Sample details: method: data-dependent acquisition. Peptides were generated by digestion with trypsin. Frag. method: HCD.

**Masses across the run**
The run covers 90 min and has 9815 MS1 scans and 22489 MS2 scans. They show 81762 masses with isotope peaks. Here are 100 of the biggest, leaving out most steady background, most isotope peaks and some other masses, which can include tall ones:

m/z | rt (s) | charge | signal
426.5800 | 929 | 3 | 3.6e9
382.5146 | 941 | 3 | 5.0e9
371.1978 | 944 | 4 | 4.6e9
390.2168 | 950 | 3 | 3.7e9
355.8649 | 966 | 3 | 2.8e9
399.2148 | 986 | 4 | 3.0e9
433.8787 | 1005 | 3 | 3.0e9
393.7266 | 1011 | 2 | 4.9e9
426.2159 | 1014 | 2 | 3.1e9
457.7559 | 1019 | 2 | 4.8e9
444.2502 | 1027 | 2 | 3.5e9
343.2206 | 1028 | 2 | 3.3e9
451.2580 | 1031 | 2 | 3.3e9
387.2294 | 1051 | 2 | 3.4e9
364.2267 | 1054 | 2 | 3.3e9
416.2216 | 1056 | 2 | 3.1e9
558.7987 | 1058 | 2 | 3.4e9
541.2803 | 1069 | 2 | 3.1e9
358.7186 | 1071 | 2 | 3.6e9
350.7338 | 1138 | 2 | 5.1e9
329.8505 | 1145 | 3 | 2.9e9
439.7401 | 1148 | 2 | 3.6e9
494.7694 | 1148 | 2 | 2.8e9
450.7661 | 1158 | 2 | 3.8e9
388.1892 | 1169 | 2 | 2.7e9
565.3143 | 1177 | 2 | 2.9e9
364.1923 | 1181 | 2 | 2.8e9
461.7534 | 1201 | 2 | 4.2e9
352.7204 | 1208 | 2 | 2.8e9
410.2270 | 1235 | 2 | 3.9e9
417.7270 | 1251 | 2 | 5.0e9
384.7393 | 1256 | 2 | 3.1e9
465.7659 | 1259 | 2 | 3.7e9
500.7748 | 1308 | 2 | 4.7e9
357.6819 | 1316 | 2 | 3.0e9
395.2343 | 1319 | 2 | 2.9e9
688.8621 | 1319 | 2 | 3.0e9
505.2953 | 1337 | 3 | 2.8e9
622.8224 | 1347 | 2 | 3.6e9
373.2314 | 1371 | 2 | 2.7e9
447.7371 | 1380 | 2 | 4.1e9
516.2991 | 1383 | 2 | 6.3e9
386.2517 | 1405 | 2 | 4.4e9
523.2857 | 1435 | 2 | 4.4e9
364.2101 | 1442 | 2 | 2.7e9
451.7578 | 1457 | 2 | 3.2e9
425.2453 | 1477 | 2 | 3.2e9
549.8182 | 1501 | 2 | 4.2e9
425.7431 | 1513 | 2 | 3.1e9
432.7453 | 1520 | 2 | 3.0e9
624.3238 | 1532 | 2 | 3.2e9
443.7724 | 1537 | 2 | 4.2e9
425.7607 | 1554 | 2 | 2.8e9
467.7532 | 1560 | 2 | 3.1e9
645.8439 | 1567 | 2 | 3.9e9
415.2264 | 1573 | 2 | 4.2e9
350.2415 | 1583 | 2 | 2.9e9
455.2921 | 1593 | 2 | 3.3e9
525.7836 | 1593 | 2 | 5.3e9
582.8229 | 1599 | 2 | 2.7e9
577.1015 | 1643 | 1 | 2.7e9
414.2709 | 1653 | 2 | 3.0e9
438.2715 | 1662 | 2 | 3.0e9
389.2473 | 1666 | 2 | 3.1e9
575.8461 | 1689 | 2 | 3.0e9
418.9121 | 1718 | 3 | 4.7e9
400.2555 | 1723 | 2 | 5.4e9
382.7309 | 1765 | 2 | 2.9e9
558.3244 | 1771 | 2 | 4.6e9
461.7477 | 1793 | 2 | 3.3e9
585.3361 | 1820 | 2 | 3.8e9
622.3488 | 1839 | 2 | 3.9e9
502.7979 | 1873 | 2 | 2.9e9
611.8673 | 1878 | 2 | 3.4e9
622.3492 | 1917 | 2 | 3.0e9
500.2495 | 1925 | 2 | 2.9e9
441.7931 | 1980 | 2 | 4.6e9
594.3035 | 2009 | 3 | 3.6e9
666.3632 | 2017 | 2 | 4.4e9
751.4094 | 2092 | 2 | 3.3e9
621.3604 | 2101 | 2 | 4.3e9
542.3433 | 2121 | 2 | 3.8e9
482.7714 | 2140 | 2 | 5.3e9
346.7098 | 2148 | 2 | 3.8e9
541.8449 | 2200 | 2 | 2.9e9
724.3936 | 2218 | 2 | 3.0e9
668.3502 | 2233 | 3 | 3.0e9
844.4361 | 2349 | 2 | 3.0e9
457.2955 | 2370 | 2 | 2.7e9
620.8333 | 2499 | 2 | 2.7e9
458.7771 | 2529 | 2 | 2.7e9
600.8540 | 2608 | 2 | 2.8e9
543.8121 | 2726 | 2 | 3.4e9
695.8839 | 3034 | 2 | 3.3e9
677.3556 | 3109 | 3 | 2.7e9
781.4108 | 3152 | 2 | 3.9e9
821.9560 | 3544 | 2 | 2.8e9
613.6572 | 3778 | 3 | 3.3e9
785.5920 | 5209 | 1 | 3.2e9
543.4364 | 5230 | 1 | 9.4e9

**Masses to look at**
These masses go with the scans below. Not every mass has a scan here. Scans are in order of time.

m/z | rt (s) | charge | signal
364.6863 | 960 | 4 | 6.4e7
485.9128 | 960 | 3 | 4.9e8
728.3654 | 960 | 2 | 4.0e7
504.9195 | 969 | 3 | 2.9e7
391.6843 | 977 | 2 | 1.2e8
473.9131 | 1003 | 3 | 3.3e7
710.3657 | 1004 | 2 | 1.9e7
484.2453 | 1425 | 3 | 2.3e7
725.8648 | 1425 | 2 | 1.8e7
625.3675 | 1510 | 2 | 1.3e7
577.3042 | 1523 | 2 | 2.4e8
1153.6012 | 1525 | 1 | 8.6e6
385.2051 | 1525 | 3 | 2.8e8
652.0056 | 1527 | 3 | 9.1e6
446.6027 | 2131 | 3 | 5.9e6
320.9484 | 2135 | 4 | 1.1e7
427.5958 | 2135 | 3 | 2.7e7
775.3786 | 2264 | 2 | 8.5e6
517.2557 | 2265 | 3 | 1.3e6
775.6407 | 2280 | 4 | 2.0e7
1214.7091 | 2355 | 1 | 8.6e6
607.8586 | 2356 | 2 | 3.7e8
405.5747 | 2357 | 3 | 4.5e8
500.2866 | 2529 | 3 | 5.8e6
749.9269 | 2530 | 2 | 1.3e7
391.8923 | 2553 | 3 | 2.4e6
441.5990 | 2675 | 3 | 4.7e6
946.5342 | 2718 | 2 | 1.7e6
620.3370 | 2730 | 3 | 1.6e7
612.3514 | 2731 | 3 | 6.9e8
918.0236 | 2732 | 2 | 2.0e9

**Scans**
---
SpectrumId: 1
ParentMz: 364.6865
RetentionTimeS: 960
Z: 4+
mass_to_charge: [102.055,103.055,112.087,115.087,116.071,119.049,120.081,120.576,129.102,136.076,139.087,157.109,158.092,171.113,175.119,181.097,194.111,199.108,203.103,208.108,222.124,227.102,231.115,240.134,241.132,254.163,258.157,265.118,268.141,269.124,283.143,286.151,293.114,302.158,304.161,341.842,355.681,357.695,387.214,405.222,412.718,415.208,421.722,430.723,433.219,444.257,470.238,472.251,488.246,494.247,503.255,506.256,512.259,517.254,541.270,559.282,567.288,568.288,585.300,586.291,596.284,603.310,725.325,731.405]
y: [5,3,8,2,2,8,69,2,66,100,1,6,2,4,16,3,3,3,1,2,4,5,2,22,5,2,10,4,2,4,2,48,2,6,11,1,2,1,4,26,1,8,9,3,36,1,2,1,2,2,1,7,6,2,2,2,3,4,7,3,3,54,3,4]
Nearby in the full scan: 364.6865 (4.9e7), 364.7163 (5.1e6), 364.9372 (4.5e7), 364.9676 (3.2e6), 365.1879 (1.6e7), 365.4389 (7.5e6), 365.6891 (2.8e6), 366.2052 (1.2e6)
Peak labels: 175.119 = y1, 304.161 = y2, 506.256 = y4, 603.310 = y5, 302.158 = y5(2+), 731.405 = y6, 430.723 = y7(2+), 512.259 = y8(2+), 341.842 = y8(3+), 286.151 = b2, 433.219 = b3, 596.284 = b4, 725.325 = b5, 157.109 = y1-18, 158.092 = y1-17, 488.246 = y4-18, 585.300 = y5-18, 357.695 = y6-17(2+), 421.722 = y7-18(2+), 503.255 = y8-18(2+), 268.141 = b2-18, 269.124 = b2-17, 415.208 = b3-18, 208.108 = b3-18(2+), 517.254 = b8-18(2+), 258.157 = a2, 405.222 = a3, 568.288 = a4, 171.113 = internal PT-28, 181.097 = internal PT-18, 199.108 = internal PT, 203.103 = internal TT, 265.118 = internal YE-28, 293.114 = internal YE, 102.055 = Imm-E, 112.087 = Imm-R-17, 120.081 = Imm-F, 136.076 = Imm-Y
Possible identities:
1) REFYEKPTTER: 0.99

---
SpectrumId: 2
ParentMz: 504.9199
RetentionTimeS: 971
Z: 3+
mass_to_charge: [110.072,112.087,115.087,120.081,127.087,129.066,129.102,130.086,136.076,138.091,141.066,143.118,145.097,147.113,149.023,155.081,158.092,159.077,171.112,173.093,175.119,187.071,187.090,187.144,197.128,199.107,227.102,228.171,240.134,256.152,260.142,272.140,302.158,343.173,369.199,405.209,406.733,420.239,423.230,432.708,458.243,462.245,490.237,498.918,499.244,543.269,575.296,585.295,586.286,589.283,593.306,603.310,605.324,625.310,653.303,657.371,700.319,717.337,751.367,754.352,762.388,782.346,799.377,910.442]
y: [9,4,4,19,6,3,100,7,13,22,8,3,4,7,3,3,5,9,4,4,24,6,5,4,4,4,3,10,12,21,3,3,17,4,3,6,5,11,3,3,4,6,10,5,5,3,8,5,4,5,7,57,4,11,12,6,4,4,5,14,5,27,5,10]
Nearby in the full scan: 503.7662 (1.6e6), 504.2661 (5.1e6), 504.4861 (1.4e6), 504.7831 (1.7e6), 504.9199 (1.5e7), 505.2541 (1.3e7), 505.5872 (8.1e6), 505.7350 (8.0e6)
Peak labels: 175.119 = y1, 405.209 = y3, 603.310 = y5, 302.158 = y5(2+), 343.173 = b2, 490.237 = b3, 653.303 = b4, 782.346 = b5, 910.442 = b6, 158.092 = y1-17, 585.295 = y5-18, 586.286 = y5-17, 462.245 = a3, 625.310 = a4, 754.352 = a5, 498.918 = precursor-18(3+), 499.244 = precursor-17(3+), 112.087 = Imm-R-17, 120.081 = Imm-F, 136.076 = Imm-Y
Possible identities:
1) (cam)-REFYEKPTTER: 0.40
2) RE(cam)FYEKPTTER: 0.30

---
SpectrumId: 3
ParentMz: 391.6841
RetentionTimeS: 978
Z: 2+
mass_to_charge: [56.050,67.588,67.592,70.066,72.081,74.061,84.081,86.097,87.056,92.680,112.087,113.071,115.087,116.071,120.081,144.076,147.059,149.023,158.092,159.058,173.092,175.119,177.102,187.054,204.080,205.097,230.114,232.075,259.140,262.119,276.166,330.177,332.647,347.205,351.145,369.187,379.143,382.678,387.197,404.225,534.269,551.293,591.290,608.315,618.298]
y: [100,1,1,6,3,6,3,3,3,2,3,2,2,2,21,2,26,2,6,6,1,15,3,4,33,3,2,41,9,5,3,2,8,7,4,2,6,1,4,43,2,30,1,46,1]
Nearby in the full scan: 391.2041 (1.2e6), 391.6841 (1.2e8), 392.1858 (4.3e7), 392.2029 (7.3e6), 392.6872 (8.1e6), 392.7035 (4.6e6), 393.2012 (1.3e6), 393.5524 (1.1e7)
Peak labels: 175.119 = y1, 276.166 = y2, 347.205 = y3, 404.225 = y4, 551.293 = y5, 608.315 = y6, 232.075 = b2, 379.143 = b3, 158.092 = y1-17, 259.140 = y2-17, 330.177 = y3-17, 387.197 = y4-17, 534.269 = y5-17, 591.290 = y6-17, 147.059 = a1, 204.080 = a2, 351.145 = a3, 382.678 = precursor-18(2+), 173.092 = internal AT, 177.102 = internal GF-28, 205.097 = internal GF, 230.114 = internal GAT, 262.119 = internal GFG, 74.061 = Imm-T, 112.087 = Imm-R-17, 120.081 = Imm-F
Possible identities:
1) (carb)-MGFGATR: 0.90

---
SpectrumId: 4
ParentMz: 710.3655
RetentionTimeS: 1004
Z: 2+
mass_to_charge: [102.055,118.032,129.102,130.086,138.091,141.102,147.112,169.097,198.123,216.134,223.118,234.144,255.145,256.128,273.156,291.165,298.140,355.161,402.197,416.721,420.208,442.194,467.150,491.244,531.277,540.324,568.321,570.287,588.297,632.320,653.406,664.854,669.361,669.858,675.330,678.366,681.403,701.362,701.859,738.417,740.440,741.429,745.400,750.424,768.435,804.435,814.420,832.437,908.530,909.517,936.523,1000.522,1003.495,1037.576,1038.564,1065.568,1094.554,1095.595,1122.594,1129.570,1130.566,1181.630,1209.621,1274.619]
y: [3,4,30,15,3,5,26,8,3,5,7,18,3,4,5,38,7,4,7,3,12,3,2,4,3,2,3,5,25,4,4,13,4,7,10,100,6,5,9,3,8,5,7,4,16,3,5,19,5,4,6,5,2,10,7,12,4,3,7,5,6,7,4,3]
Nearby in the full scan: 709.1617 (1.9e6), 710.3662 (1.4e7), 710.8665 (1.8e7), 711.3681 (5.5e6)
Peak labels: 147.112 = y1, 234.144 = y2, 291.165 = y3, 420.208 = y4, 491.244 = y5, 588.297 = y6, 675.330 = y7, 1003.495 = y10, 632.320 = b5, 745.400 = b6, 832.437 = b7, 416.721 = b7(2+), 1000.522 = b9, 1129.570 = b10, 129.102 = y1-18, 130.086 = y1-17, 216.134 = y2-18, 273.156 = y3-18, 402.197 = y4-18, 570.287 = y6-18, 568.321 = b5-64, 681.403 = b6-64, 768.435 = b7-64, 814.420 = b7-18, 936.523 = b9-64, 1065.568 = b10-64, 1122.594 = b11-64, 1209.621 = b12-64, 804.435 = a7, 678.366 = precursor-64(2+), 701.362 = precursor-18(2+), 701.859 = precursor-17(2+), 141.102 = internal PA-28, 169.097 = internal PA, 256.128 = internal SPA, 298.140 = internal PAE, 355.161 = internal PAEG, 442.194 = internal PAEGS, 102.055 = Imm-E, 1130.566 = b10 iso1
Possible identities:
1) M(ox)RLNTLSPAEGSK: 0.99

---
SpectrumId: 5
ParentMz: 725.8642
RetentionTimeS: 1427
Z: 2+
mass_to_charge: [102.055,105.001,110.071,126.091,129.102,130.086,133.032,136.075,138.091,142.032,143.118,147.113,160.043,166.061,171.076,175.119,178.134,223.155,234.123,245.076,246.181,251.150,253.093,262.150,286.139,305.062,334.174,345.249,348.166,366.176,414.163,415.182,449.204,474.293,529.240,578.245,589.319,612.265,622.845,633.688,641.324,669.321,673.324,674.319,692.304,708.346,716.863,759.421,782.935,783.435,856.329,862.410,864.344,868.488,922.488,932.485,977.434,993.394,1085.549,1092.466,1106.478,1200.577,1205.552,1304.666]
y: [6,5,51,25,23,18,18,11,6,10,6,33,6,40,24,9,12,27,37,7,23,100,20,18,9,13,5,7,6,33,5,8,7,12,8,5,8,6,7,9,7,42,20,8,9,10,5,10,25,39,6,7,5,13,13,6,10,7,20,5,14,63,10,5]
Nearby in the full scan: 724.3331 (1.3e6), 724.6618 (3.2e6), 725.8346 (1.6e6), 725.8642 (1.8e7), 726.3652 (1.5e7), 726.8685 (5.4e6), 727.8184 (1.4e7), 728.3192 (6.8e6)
Peak labels: 147.113 = y1, 246.181 = y2, 345.249 = y3, 474.293 = y4, 589.319 = y5, 759.421 = y6, 922.488 = y7, 1085.549 = y8, 1200.577 = y9, 669.321 = y10(2+), 251.150 = b2, 366.176 = b3, 529.240 = b4, 692.304 = b5, 862.410 = b6, 977.434 = b7, 1106.478 = b8, 1205.552 = b9, 129.102 = y1-18, 130.086 = y1-17, 348.166 = b3-18, 223.155 = a2, 716.863 = precursor-18(2+), 245.076 = internal DE, 253.093 = internal HD, 286.139 = internal K(ac)D, 334.174 = internal YK(ac), 415.182 = internal K(ac)DE, 449.204 = internal YK(ac)D, 578.245 = internal YK(ac)DE, 612.265 = internal DYYK(ac), 102.055 = Imm-E, 110.071 = Imm-H, 126.091 = Imm-K(ac)-17, 136.075 = Imm-Y, 143.118 = Imm-K(ac)
Possible identities:
1) LHDYYK(ac)DEVVK: 0.90

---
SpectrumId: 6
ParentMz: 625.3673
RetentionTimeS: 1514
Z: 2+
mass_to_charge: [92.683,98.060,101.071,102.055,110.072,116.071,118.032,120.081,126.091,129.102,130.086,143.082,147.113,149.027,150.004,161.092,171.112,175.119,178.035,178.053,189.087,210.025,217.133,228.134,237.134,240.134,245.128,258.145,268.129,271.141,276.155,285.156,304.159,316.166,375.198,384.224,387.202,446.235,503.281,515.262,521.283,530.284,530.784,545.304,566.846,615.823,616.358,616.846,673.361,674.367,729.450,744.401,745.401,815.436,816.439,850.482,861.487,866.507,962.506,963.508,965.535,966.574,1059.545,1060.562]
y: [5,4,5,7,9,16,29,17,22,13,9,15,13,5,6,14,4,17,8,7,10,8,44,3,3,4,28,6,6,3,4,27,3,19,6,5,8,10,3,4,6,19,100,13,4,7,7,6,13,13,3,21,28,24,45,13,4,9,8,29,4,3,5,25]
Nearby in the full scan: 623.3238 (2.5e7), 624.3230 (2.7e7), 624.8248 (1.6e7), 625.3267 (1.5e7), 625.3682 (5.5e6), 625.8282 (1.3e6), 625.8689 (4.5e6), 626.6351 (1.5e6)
Peak labels: 147.113 = y1, 276.155 = y2, 503.281 = y4, 729.450 = y6, 866.507 = y7, 285.156 = b2, 384.224 = b3, 521.283 = b4, 861.487 = b7, 129.102 = y1-18, 130.086 = y1-17, 258.145 = y2-18, 268.129 = b2-17, 102.055 = Imm-E, 110.072 = Imm-H, 126.091 = Imm-K(ac)-17
Possible identities:
1) NK(ac)VHIINLEK: 0.35
2) (ac)-NKVHIINLEK: 0.05

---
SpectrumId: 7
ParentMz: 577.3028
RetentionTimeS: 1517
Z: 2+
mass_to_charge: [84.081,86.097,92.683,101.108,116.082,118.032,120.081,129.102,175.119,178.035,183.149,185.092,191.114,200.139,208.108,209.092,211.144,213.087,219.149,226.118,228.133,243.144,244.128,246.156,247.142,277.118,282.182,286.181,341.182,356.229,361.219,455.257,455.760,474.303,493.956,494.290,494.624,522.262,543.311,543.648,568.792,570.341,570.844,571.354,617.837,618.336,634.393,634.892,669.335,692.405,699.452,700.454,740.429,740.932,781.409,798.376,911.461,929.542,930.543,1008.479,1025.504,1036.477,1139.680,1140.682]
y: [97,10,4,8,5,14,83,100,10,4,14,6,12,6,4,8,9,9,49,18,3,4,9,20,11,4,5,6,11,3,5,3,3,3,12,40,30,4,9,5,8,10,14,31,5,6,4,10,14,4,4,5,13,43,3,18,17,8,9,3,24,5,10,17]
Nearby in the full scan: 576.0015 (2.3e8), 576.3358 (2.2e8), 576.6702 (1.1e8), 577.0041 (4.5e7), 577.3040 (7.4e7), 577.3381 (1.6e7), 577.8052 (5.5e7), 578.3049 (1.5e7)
Peak labels: 175.119 = y1, 246.156 = y2, 522.262 = y4, 669.335 = y5, 798.376 = y6, 911.461 = y7, 1025.504 = y8, 243.144 = b2, 356.229 = b3, 1008.479 = y8-17, 226.118 = b2-17, 101.108 = a1, 568.792 = precursor-17(2+), 84.081 = Imm-K-17, 86.097 = Imm-L/I, 120.081 = Imm-F
Possible identities:
1) KNIEFFEAR: 0.99

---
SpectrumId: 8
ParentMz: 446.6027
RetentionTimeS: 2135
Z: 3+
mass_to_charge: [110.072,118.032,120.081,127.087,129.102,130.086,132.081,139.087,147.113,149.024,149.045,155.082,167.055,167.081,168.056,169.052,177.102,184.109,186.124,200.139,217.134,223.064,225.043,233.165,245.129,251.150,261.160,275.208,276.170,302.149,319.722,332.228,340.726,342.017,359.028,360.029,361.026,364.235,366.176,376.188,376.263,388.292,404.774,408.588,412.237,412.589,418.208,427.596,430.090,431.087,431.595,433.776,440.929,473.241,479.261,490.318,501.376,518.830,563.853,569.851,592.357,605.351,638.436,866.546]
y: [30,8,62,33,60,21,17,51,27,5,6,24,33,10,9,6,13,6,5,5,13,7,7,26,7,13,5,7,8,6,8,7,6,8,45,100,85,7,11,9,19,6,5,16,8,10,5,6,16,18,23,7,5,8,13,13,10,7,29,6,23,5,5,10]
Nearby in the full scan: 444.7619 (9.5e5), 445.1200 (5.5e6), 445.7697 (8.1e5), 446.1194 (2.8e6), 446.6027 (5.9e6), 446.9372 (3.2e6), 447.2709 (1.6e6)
Peak labels: -
Possible identities: not identified

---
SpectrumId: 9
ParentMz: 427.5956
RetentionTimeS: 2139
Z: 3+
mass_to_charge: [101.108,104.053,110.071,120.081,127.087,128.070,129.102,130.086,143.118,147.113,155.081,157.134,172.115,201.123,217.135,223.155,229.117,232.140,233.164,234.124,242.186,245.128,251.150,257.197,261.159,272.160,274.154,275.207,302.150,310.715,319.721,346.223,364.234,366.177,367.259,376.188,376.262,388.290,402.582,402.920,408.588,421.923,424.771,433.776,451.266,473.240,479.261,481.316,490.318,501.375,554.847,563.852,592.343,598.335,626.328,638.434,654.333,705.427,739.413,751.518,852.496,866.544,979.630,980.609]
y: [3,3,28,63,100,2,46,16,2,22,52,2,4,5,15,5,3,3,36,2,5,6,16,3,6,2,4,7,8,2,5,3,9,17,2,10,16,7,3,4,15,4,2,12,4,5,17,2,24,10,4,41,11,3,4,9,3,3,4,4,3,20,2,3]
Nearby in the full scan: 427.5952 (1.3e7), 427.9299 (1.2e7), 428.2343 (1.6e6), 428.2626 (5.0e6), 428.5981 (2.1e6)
Peak labels: 147.113 = y1, 275.207 = y2, 388.290 = y3, 501.375 = y4, 638.434 = y5, 319.721 = y5(2+), 751.518 = y6, 376.262 = y6(2+), 866.544 = y7, 433.776 = y7(2+), 979.630 = y8, 490.318 = y8(2+), 563.852 = y9(2+), 408.588 = y10(3+), 155.081 = b2, 302.150 = b3, 129.102 = y1-18, 130.086 = y1-17, 257.197 = y2-18, 424.771 = y7-18(2+), 481.316 = y8-18(2+), 554.847 = y9-18(2+), 127.087 = a2, 274.154 = a3, 421.923 = precursor-17(3+), 201.123 = internal ID-28, 217.135 = internal PF-28, 223.155 = internal LH-28, 229.117 = internal ID, 233.164 = internal FI-28, 242.186 = internal LK, 245.128 = internal PF, 251.150 = internal LH, 261.159 = internal FI, 364.234 = internal LHL, 366.177 = internal DLH, 376.188 = internal FID, 473.240 = internal PFID, 479.261 = internal IDLH, 101.108 = Imm-K, 110.071 = Imm-H, 120.081 = Imm-F
Possible identities:
1) GPFIDLHLLKK: 0.99

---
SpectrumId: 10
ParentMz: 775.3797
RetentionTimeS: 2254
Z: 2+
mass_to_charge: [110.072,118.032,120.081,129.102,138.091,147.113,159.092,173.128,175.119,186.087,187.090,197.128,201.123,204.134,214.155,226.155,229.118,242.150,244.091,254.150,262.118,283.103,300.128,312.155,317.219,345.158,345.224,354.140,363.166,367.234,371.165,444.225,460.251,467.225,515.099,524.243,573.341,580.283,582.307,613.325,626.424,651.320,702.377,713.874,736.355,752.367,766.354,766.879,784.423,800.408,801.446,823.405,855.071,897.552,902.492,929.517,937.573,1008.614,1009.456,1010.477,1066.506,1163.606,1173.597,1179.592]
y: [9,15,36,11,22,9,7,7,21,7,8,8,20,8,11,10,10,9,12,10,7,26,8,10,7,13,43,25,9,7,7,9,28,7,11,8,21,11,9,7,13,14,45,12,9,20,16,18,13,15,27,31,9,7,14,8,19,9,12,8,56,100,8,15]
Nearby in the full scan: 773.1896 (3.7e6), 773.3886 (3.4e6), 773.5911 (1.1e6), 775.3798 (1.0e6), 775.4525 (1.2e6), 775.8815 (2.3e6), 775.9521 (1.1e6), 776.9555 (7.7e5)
Peak labels: 175.119 = y1, 580.283 = y6, 651.320 = y7, 752.367 = y8, 823.405 = y9, 1066.506 = y11, 1179.592 = y12, 186.087 = b2, 300.128 = b3, 371.165 = b4, 283.103 = b3-17, 354.140 = b4-17, 467.225 = b5-17, 524.243 = b6-17, 1010.477 = b11-17, 242.150 = internal ALG, 120.081 = Imm-F, 159.092 = Imm-W
Possible identities:
1) QGNALGWATAGGSGFR: 0.99

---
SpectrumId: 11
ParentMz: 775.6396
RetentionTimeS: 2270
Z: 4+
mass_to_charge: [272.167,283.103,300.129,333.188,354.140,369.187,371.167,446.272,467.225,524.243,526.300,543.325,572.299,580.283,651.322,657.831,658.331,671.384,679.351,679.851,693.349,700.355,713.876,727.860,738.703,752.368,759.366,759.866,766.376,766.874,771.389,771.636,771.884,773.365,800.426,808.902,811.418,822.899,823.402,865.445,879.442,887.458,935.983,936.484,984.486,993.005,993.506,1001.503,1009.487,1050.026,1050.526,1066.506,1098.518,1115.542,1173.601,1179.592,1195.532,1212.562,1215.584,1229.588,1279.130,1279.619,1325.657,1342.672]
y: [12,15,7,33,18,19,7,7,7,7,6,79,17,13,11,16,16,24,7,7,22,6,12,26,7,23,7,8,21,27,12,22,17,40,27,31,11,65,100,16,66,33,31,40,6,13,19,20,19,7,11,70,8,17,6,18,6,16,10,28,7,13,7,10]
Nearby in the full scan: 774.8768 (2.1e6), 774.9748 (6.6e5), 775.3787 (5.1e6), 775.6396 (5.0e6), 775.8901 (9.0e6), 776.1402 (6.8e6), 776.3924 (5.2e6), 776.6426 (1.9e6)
Peak labels: 333.188 = y3, 446.272 = y4, 543.325 = y5, 272.167 = y5(2+), 671.384 = y6, 800.426 = y7, 887.458 = y8, 1001.503 = y9, 1115.542 = y10, 1229.588 = y11, 1342.672 = y12, 369.187 = b3, 572.299 = b10(2+), 657.831 = b12(2+), 693.349 = b13(2+), 773.365 = b14(2+), 822.899 = b15(2+), 879.442 = b16(2+), 935.983 = b17(2+), 993.005 = b18(2+), 1050.026 = b19(2+), 700.355 = b19(3+), 526.300 = y5-17, 1098.518 = y10-17, 1212.562 = y11-17, 771.389 = precursor-17(4+), 658.331 = b12(2+) iso1, 771.636 = precursor-17(4+) iso1, 771.884 = precursor-17(4+) iso2, 936.484 = b17(2+) iso1, 993.506 = b18(2+) iso1, 1050.526 = b19(2+) iso1
Possible identities:
1) RPDGSVIRFDGNAC(cam)VILNNNSEQPIGTR: 0.50
2) RPDGSVIRFDGNAC(cam)VLLNNNSEQPIGTR: 0.50
Further peaks fit a co-eluting peptide: QGNALGWATAGGSGFR (2+), giving 300.129 = b3, 371.167 = b4, 580.283 = y6, 651.322 = y7, 752.368 = y8, 823.402 = y9, 1009.487 = y10, 1066.506 = y11, 1179.592 = y12

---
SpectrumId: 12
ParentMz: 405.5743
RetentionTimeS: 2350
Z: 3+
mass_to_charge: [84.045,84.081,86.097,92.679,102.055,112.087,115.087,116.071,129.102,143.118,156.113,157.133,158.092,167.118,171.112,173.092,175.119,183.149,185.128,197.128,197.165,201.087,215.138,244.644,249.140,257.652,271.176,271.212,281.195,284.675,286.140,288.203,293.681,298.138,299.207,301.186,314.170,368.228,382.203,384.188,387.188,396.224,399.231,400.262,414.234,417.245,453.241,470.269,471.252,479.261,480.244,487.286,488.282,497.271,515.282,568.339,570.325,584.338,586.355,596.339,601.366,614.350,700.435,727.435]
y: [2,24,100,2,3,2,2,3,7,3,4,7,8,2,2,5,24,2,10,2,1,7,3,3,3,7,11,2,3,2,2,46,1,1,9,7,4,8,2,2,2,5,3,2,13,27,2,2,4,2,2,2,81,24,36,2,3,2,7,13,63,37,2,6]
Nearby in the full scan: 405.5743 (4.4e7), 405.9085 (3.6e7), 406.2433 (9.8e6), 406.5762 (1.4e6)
Peak labels: 175.119 = y1, 288.203 = y2, 417.245 = y3, 488.282 = y4, 244.644 = y4(2+), 601.366 = y5, 301.186 = y5(2+), 700.435 = y6, 299.207 = b3, 414.234 = b4, 515.282 = b5, 614.350 = b6, 727.435 = b7, 158.092 = y1-17, 271.176 = y2-17, 399.231 = y3-18, 470.269 = y4-18, 471.252 = y4-17, 584.338 = y5-17, 281.195 = b3-18, 396.224 = b4-18, 497.271 = b5-18, 249.140 = b5-18(2+), 596.339 = b6-18, 271.212 = a3, 487.286 = a5, 586.355 = a6, 143.118 = internal GI-28, 157.133 = internal LA-28, 171.112 = internal GI, 173.092 = internal AE-28, 185.128 = internal LA, 201.087 = internal AE, 286.140 = internal GID, 314.170 = internal LAE, 387.188 = internal GIDT, 84.045 = Imm-E-18, 84.081 = Imm-K-17, 86.097 = Imm-L/I, 102.055 = Imm-E, 112.087 = Imm-R-17
Possible identities:
1) KGIDTVLAELR: 0.99

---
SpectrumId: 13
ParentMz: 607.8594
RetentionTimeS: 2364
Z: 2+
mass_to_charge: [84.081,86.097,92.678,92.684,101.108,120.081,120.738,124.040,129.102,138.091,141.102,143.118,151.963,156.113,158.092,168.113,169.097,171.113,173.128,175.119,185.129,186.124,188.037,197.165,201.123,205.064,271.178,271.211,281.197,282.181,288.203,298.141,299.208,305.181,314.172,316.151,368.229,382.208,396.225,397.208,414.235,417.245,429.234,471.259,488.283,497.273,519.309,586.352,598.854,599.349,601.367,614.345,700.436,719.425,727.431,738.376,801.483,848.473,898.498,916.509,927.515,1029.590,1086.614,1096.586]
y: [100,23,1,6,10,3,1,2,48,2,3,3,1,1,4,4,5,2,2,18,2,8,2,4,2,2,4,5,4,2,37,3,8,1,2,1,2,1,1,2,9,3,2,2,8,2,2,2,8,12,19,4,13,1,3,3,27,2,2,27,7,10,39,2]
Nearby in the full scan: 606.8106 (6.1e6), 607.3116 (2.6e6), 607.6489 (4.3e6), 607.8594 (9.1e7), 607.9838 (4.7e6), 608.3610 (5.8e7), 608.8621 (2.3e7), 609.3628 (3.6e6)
The same neutral mass as scan 12, at another charge and at about the same time. Shared peaks include scan 12's b6, b7, y1, y2, y3, y4, y5 and y6.
Peak labels: 175.119 = y1, 288.203 = y2, 417.245 = y3, 488.283 = y4, 601.367 = y5, 700.436 = y6, 801.483 = y7, 916.509 = y8, 1029.590 = y9, 1086.614 = y10, 186.124 = b2, 299.208 = b3, 414.235 = b4, 614.345 = b6, 727.431 = b7, 927.515 = b9, 158.092 = y1-17, 271.178 = y2-17, 471.259 = y4-17, 898.498 = y8-18, 168.113 = b2-18, 169.097 = b2-17, 281.197 = b3-18, 282.181 = b3-17, 396.225 = b4-18, 397.208 = b4-17, 497.273 = b5-18, 101.108 = a1, 271.211 = a3, 586.352 = a6, 598.854 = precursor-18(2+), 599.349 = precursor-17(2+), 143.118 = internal GI-28, 171.113 = internal GI, 173.128 = internal TV-28, 185.129 = internal LA, 201.123 = internal TV, 298.141 = internal DTV-18, 314.172 = internal LAE, 316.151 = internal DTV, 429.234 = internal IDTV, 84.081 = Imm-K-17, 86.097 = Imm-L/I
Possible identities:
1) KGIDTVLAELR: 0.99

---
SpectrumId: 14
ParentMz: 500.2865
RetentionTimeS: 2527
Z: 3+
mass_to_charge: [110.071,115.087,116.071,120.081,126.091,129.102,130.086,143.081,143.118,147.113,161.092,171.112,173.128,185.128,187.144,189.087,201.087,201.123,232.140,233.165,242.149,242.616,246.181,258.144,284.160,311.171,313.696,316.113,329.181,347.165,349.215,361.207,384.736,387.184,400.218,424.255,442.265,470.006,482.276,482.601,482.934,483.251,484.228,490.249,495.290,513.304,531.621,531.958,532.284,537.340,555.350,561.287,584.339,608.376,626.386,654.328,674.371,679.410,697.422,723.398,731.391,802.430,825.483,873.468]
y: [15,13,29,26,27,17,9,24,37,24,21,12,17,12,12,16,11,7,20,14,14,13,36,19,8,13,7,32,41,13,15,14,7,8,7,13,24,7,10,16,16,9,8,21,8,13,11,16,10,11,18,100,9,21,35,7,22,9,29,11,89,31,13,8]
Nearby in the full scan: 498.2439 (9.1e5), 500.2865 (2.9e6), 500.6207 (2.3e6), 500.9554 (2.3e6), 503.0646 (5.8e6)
Peak labels: 147.113 = y1, 246.181 = y2, 361.207 = y3, 490.249 = y4, 561.287 = y5, 674.371 = y6, 731.391 = y7, 802.430 = y8, 873.468 = y9, 258.144 = b2, 329.181 = b3, 442.265 = b4, 555.350 = b5, 626.386 = b6, 313.696 = b6(2+), 697.422 = b7, 349.215 = b7(2+), 384.736 = b8(2+), 825.483 = b9, 129.102 = y1-18, 130.086 = y1-17, 311.171 = b3-18, 424.255 = b4-18, 537.340 = b5-18, 608.376 = b6-18, 679.410 = b7-18, 115.087 = internal AA-28, 143.081 = internal AA, 171.112 = internal GI, 185.128 = internal AI, 201.087 = internal AE, 242.149 = internal K(ac)A, 316.113 = internal AED, 126.091 = Imm-K(ac)-17, 143.118 = Imm-K(ac)
Possible identities:
1) SK(ac)AILAAAGIAEDVK: 0.65
2) (ac)-SKAILAAAGIAEDVK: 0.20

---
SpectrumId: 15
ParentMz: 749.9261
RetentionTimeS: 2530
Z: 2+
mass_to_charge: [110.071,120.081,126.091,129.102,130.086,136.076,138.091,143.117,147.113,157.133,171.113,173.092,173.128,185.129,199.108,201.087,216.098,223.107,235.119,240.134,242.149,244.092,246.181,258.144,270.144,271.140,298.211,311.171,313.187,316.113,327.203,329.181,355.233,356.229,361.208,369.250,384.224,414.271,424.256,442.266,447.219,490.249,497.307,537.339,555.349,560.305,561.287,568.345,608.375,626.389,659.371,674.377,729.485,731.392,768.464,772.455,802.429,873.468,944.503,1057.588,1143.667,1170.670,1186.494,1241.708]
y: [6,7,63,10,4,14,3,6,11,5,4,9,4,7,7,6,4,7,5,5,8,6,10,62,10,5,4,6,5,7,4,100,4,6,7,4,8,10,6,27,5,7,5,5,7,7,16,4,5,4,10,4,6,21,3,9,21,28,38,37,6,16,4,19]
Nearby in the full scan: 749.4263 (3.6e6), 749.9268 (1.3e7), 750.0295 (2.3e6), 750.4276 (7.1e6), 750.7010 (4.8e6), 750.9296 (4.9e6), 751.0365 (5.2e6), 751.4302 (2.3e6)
Peak labels: 147.113 = y1, 246.181 = y2, 361.208 = y3, 490.249 = y4, 561.287 = y5, 674.377 = y6, 731.392 = y7, 802.429 = y8, 873.468 = y9, 944.503 = y10, 1057.588 = y11, 1170.670 = y12, 1241.708 = y13, 258.144 = b2, 329.181 = b3, 442.266 = b4, 555.349 = b5, 626.389 = b6, 768.464 = b8, 129.102 = y1-18, 130.086 = y1-17, 240.134 = b2-18, 311.171 = b3-18, 424.256 = b4-18, 537.339 = b5-18, 608.375 = b6-18, 414.271 = a4, 157.133 = internal AI-28, 171.113 = internal GI, 173.092 = internal AE-28, 185.129 = internal AI, 201.087 = internal AE, 242.149 = internal K(ac)A, 271.140 = internal AAAG, 298.211 = internal AIL, 313.187 = internal AAGI, 316.113 = internal AED, 327.203 = internal LAAA, 355.233 = internal K(ac)AI, 369.250 = internal AILA, 126.091 = Imm-K(ac)-17, 143.117 = Imm-K(ac)
Possible identities:
1) SK(ac)AILAAAGIAEDVK: 0.90

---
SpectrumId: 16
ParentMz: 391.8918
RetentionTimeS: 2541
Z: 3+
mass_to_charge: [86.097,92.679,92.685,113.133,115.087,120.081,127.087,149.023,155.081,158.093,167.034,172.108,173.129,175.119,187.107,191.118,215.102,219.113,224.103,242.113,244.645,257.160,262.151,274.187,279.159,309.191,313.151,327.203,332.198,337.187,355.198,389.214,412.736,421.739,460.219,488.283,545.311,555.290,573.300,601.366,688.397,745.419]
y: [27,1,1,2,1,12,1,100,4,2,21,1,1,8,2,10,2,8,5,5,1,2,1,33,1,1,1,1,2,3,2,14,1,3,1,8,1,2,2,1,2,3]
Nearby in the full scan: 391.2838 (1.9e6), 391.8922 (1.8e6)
Peak labels: 175.119 = y1, 274.187 = y2, 389.214 = y3, 488.283 = y4, 244.645 = y4(2+), 601.366 = y5, 688.397 = y6, 745.419 = y7, 421.739 = y8(2+), 219.113 = b2, 332.198 = b3, 573.300 = b6, 158.093 = y1-17, 257.160 = y2-17, 412.736 = y8-18(2+), 555.290 = b6-18, 191.118 = a2, 545.311 = a6, 127.087 = internal PG-28, 155.081 = internal PG, 187.107 = internal VD-28, 215.102 = internal VD, 224.103 = internal PGS-18, 242.113 = internal PGS, 355.198 = internal LPGS, 86.097 = Imm-L/I, 120.081 = Imm-F
Possible identities:
1) AFLPGSLVDVR: 0.99

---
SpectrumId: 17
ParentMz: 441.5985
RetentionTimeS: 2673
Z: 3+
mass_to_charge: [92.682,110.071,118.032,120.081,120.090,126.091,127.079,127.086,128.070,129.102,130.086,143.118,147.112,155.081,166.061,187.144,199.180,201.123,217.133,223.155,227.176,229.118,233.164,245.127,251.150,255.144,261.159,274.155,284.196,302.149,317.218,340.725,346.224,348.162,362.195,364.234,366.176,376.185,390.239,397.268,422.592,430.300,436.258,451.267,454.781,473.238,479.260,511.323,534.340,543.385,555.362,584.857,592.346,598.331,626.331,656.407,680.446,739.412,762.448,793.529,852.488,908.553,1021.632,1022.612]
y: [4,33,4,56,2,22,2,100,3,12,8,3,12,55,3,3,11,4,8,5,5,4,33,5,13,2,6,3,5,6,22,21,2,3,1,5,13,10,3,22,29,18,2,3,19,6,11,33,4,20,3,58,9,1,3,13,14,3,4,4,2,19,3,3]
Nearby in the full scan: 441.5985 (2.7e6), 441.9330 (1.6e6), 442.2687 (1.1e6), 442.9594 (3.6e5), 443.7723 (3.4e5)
Relative to scan 9, this peptide measures about 42.01 Da heavier. The peaks in common include that scan's b2, b3 and y1. Moved by the same mass, divided by the ion's charge: that scan's y2 to 317.218, y3 to 430.300, y4 to 543.385, y5 to 680.446, y5(2+) to 340.725.
Peak labels: 147.112 = y1, 317.218 = y2, 430.300 = y3, 543.385 = y4, 680.446 = y5, 340.725 = y5(2+), 793.529 = y6, 397.268 = y6(2+), 908.553 = y7, 454.781 = y7(2+), 1021.632 = y8, 511.323 = y8(2+), 584.857 = y9(2+), 390.239 = y9(3+), 422.592 = y10(3+), 155.081 = b2, 302.149 = b3, 129.102 = y1-18, 130.086 = y1-17, 127.086 = a2, 274.155 = a3, 199.180 = internal LL-28, 201.123 = internal ID-28, 217.133 = internal PF-28, 223.155 = internal LH-28, 227.176 = internal LL, 229.118 = internal ID, 233.164 = internal FI-28, 245.127 = internal PF, 251.150 = internal LH, 261.159 = internal FI, 284.196 = internal LK(ac), 364.234 = internal LHL, 366.176 = internal DLH, 376.185 = internal FID, 473.238 = internal PFID, 479.260 = internal IDLH, 534.340 = internal HLLK(ac), 110.071 = Imm-H, 120.081 = Imm-F, 126.091 = Imm-K(ac)-17, 143.118 = Imm-K(ac)
Possible identities:
1) GPFIDLHLLK(ac)K: 0.90

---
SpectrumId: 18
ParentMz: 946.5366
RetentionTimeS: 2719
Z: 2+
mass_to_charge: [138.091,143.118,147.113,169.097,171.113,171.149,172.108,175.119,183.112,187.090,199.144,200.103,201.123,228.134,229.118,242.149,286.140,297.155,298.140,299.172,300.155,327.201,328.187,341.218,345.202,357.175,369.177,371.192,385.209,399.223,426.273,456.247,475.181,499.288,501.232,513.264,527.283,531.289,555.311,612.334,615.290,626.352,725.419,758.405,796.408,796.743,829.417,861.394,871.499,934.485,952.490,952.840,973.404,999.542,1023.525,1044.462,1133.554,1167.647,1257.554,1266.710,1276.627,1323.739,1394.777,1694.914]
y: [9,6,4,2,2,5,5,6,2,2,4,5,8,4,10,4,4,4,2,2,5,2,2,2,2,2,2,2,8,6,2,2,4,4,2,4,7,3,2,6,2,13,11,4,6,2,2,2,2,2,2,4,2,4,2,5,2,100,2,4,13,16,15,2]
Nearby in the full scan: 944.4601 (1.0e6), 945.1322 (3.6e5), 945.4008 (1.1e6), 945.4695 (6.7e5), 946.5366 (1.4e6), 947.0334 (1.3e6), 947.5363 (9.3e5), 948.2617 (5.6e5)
Peak labels: 175.119 = y1, 531.289 = y4, 871.499 = y7, 1167.647 = y10, 1266.710 = y11, 1323.739 = y12, 1394.777 = y13, 199.144 = b2, 385.209 = b4, 626.352 = b7, 725.419 = b8, 527.283 = y9-17(2+), 171.149 = a2, 143.118 = internal VA-28, 169.097 = internal PA, 171.113 = internal VA, 172.108 = internal AQ-28, 200.103 = internal AQ, 201.123 = internal DI-28, 228.134 = internal IN, 229.118 = internal DI, 242.149 = internal QI, 286.140 = internal E(cam)V, 297.155 = internal PAQ, 299.172 = internal NIA, 300.155 = internal ADI, 341.218 = internal INI, 357.175 = internal AE(cam)V, 371.192 = internal IAE(cam), 399.223 = internal VADI
Possible identities:
1) VVADIAGVPAQINIAE(cam)VR: 0.70

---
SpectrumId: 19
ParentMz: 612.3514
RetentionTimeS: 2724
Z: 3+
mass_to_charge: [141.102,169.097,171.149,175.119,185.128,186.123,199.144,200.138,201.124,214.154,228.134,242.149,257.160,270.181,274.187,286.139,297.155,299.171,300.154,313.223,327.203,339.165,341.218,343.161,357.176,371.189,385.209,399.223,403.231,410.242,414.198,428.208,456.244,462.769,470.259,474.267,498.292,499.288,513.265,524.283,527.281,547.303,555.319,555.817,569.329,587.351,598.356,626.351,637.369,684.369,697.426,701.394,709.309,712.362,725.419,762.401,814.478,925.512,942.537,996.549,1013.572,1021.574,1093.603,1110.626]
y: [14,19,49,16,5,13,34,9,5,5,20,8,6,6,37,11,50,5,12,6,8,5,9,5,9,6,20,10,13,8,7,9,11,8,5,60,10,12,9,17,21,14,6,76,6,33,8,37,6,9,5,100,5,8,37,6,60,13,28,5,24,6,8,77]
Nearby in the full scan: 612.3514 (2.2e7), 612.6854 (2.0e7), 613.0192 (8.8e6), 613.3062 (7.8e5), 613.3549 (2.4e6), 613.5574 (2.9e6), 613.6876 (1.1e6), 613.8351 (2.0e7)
Peak labels: 175.119 = y1, 274.187 = y2, 403.231 = y3, 474.267 = y4, 587.351 = y5, 701.394 = y6, 814.478 = y7, 942.537 = y8, 1013.572 = y9, 1110.626 = y10, 555.817 = y10(2+), 199.144 = b2, 270.181 = b3, 385.209 = b4, 498.292 = b5, 569.329 = b6, 626.351 = b7, 725.419 = b8, 1021.574 = b11, 257.160 = y2-17, 684.369 = y6-17, 925.512 = y8-17, 462.769 = y8-18(2+), 996.549 = y9-17, 1093.603 = y10-17, 547.303 = y10-17(2+), 171.149 = a2, 598.356 = a7, 697.426 = a8, 141.102 = internal PA-28, 169.097 = internal PA, 185.128 = internal IA, 200.138 = internal IN-28, 214.154 = internal QI-28, 228.134 = internal IN, 242.149 = internal QI, 286.139 = internal VAD, 297.155 = internal PAQ, 299.171 = internal NIA, 300.154 = internal ADI, 341.218 = internal INI, 357.176 = internal DIAG, 399.223 = internal VADI, 410.242 = internal PAQI, 524.283 = internal PAQIN, 637.369 = internal PAQINI
Possible identities:
1) VVADIAGVPAQINIAEVR: 0.99

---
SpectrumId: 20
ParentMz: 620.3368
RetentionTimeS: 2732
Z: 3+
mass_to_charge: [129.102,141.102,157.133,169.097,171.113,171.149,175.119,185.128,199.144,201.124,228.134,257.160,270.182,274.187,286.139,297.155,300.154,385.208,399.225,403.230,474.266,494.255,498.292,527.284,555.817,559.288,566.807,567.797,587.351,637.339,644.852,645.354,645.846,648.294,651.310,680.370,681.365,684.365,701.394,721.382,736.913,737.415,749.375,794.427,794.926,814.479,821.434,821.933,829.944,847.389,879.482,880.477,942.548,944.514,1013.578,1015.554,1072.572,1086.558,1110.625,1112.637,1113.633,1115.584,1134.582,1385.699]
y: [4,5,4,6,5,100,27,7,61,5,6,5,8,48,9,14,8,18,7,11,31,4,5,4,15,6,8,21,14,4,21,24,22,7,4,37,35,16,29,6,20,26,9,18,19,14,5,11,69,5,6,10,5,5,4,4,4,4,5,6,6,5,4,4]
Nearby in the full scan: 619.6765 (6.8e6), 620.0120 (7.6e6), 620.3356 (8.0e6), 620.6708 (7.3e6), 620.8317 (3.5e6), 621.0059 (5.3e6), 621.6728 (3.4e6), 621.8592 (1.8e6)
Peak labels: -
Possible identities: no peptide assigned

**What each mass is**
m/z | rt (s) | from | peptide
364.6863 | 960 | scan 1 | REFYEKPTTER
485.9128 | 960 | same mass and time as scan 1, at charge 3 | REFYEKPTTER
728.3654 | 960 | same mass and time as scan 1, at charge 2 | REFYEKPTTER
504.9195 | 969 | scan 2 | (cam)-REFYEKPTTER (only a guess)
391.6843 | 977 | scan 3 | (carb)-MGFGATR
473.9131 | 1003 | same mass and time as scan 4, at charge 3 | M(ox)RLNTLSPAEGSK
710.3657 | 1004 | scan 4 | M(ox)RLNTLSPAEGSK
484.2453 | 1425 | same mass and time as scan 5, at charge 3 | LHDYYK(ac)DEVVK
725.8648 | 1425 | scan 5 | LHDYYK(ac)DEVVK
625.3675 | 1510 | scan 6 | NK(ac)VHIINLEK (only a guess)
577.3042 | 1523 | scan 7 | KNIEFFEAR
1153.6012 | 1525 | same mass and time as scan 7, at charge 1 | KNIEFFEAR
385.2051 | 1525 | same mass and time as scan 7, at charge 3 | KNIEFFEAR
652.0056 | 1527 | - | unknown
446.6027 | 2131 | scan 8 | unknown
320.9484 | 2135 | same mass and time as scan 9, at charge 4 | GPFIDLHLLKK
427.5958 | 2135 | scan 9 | GPFIDLHLLKK
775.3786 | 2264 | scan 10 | QGNALGWATAGGSGFR
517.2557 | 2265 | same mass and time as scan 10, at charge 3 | QGNALGWATAGGSGFR
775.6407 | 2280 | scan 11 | RPDGSVIRFDGNAC(cam)VILNNNSEQPIGTR (I or L uncertain)
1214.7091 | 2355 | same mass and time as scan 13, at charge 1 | KGIDTVLAELR
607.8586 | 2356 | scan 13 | KGIDTVLAELR
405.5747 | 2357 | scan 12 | KGIDTVLAELR
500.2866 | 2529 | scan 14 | SK(ac)AILAAAGIAEDVK (site uncertain)
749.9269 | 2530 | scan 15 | SK(ac)AILAAAGIAEDVK
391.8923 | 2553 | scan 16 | AFLPGSLVDVR
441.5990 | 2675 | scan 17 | GPFIDLHLLK(ac)K
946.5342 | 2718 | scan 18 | VVADIAGVPAQINIAE(cam)VR (uncertain)
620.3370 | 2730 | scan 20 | unknown
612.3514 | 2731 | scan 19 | VVADIAGVPAQINIAEVR
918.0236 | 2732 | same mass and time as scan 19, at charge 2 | VVADIAGVPAQINIAEVR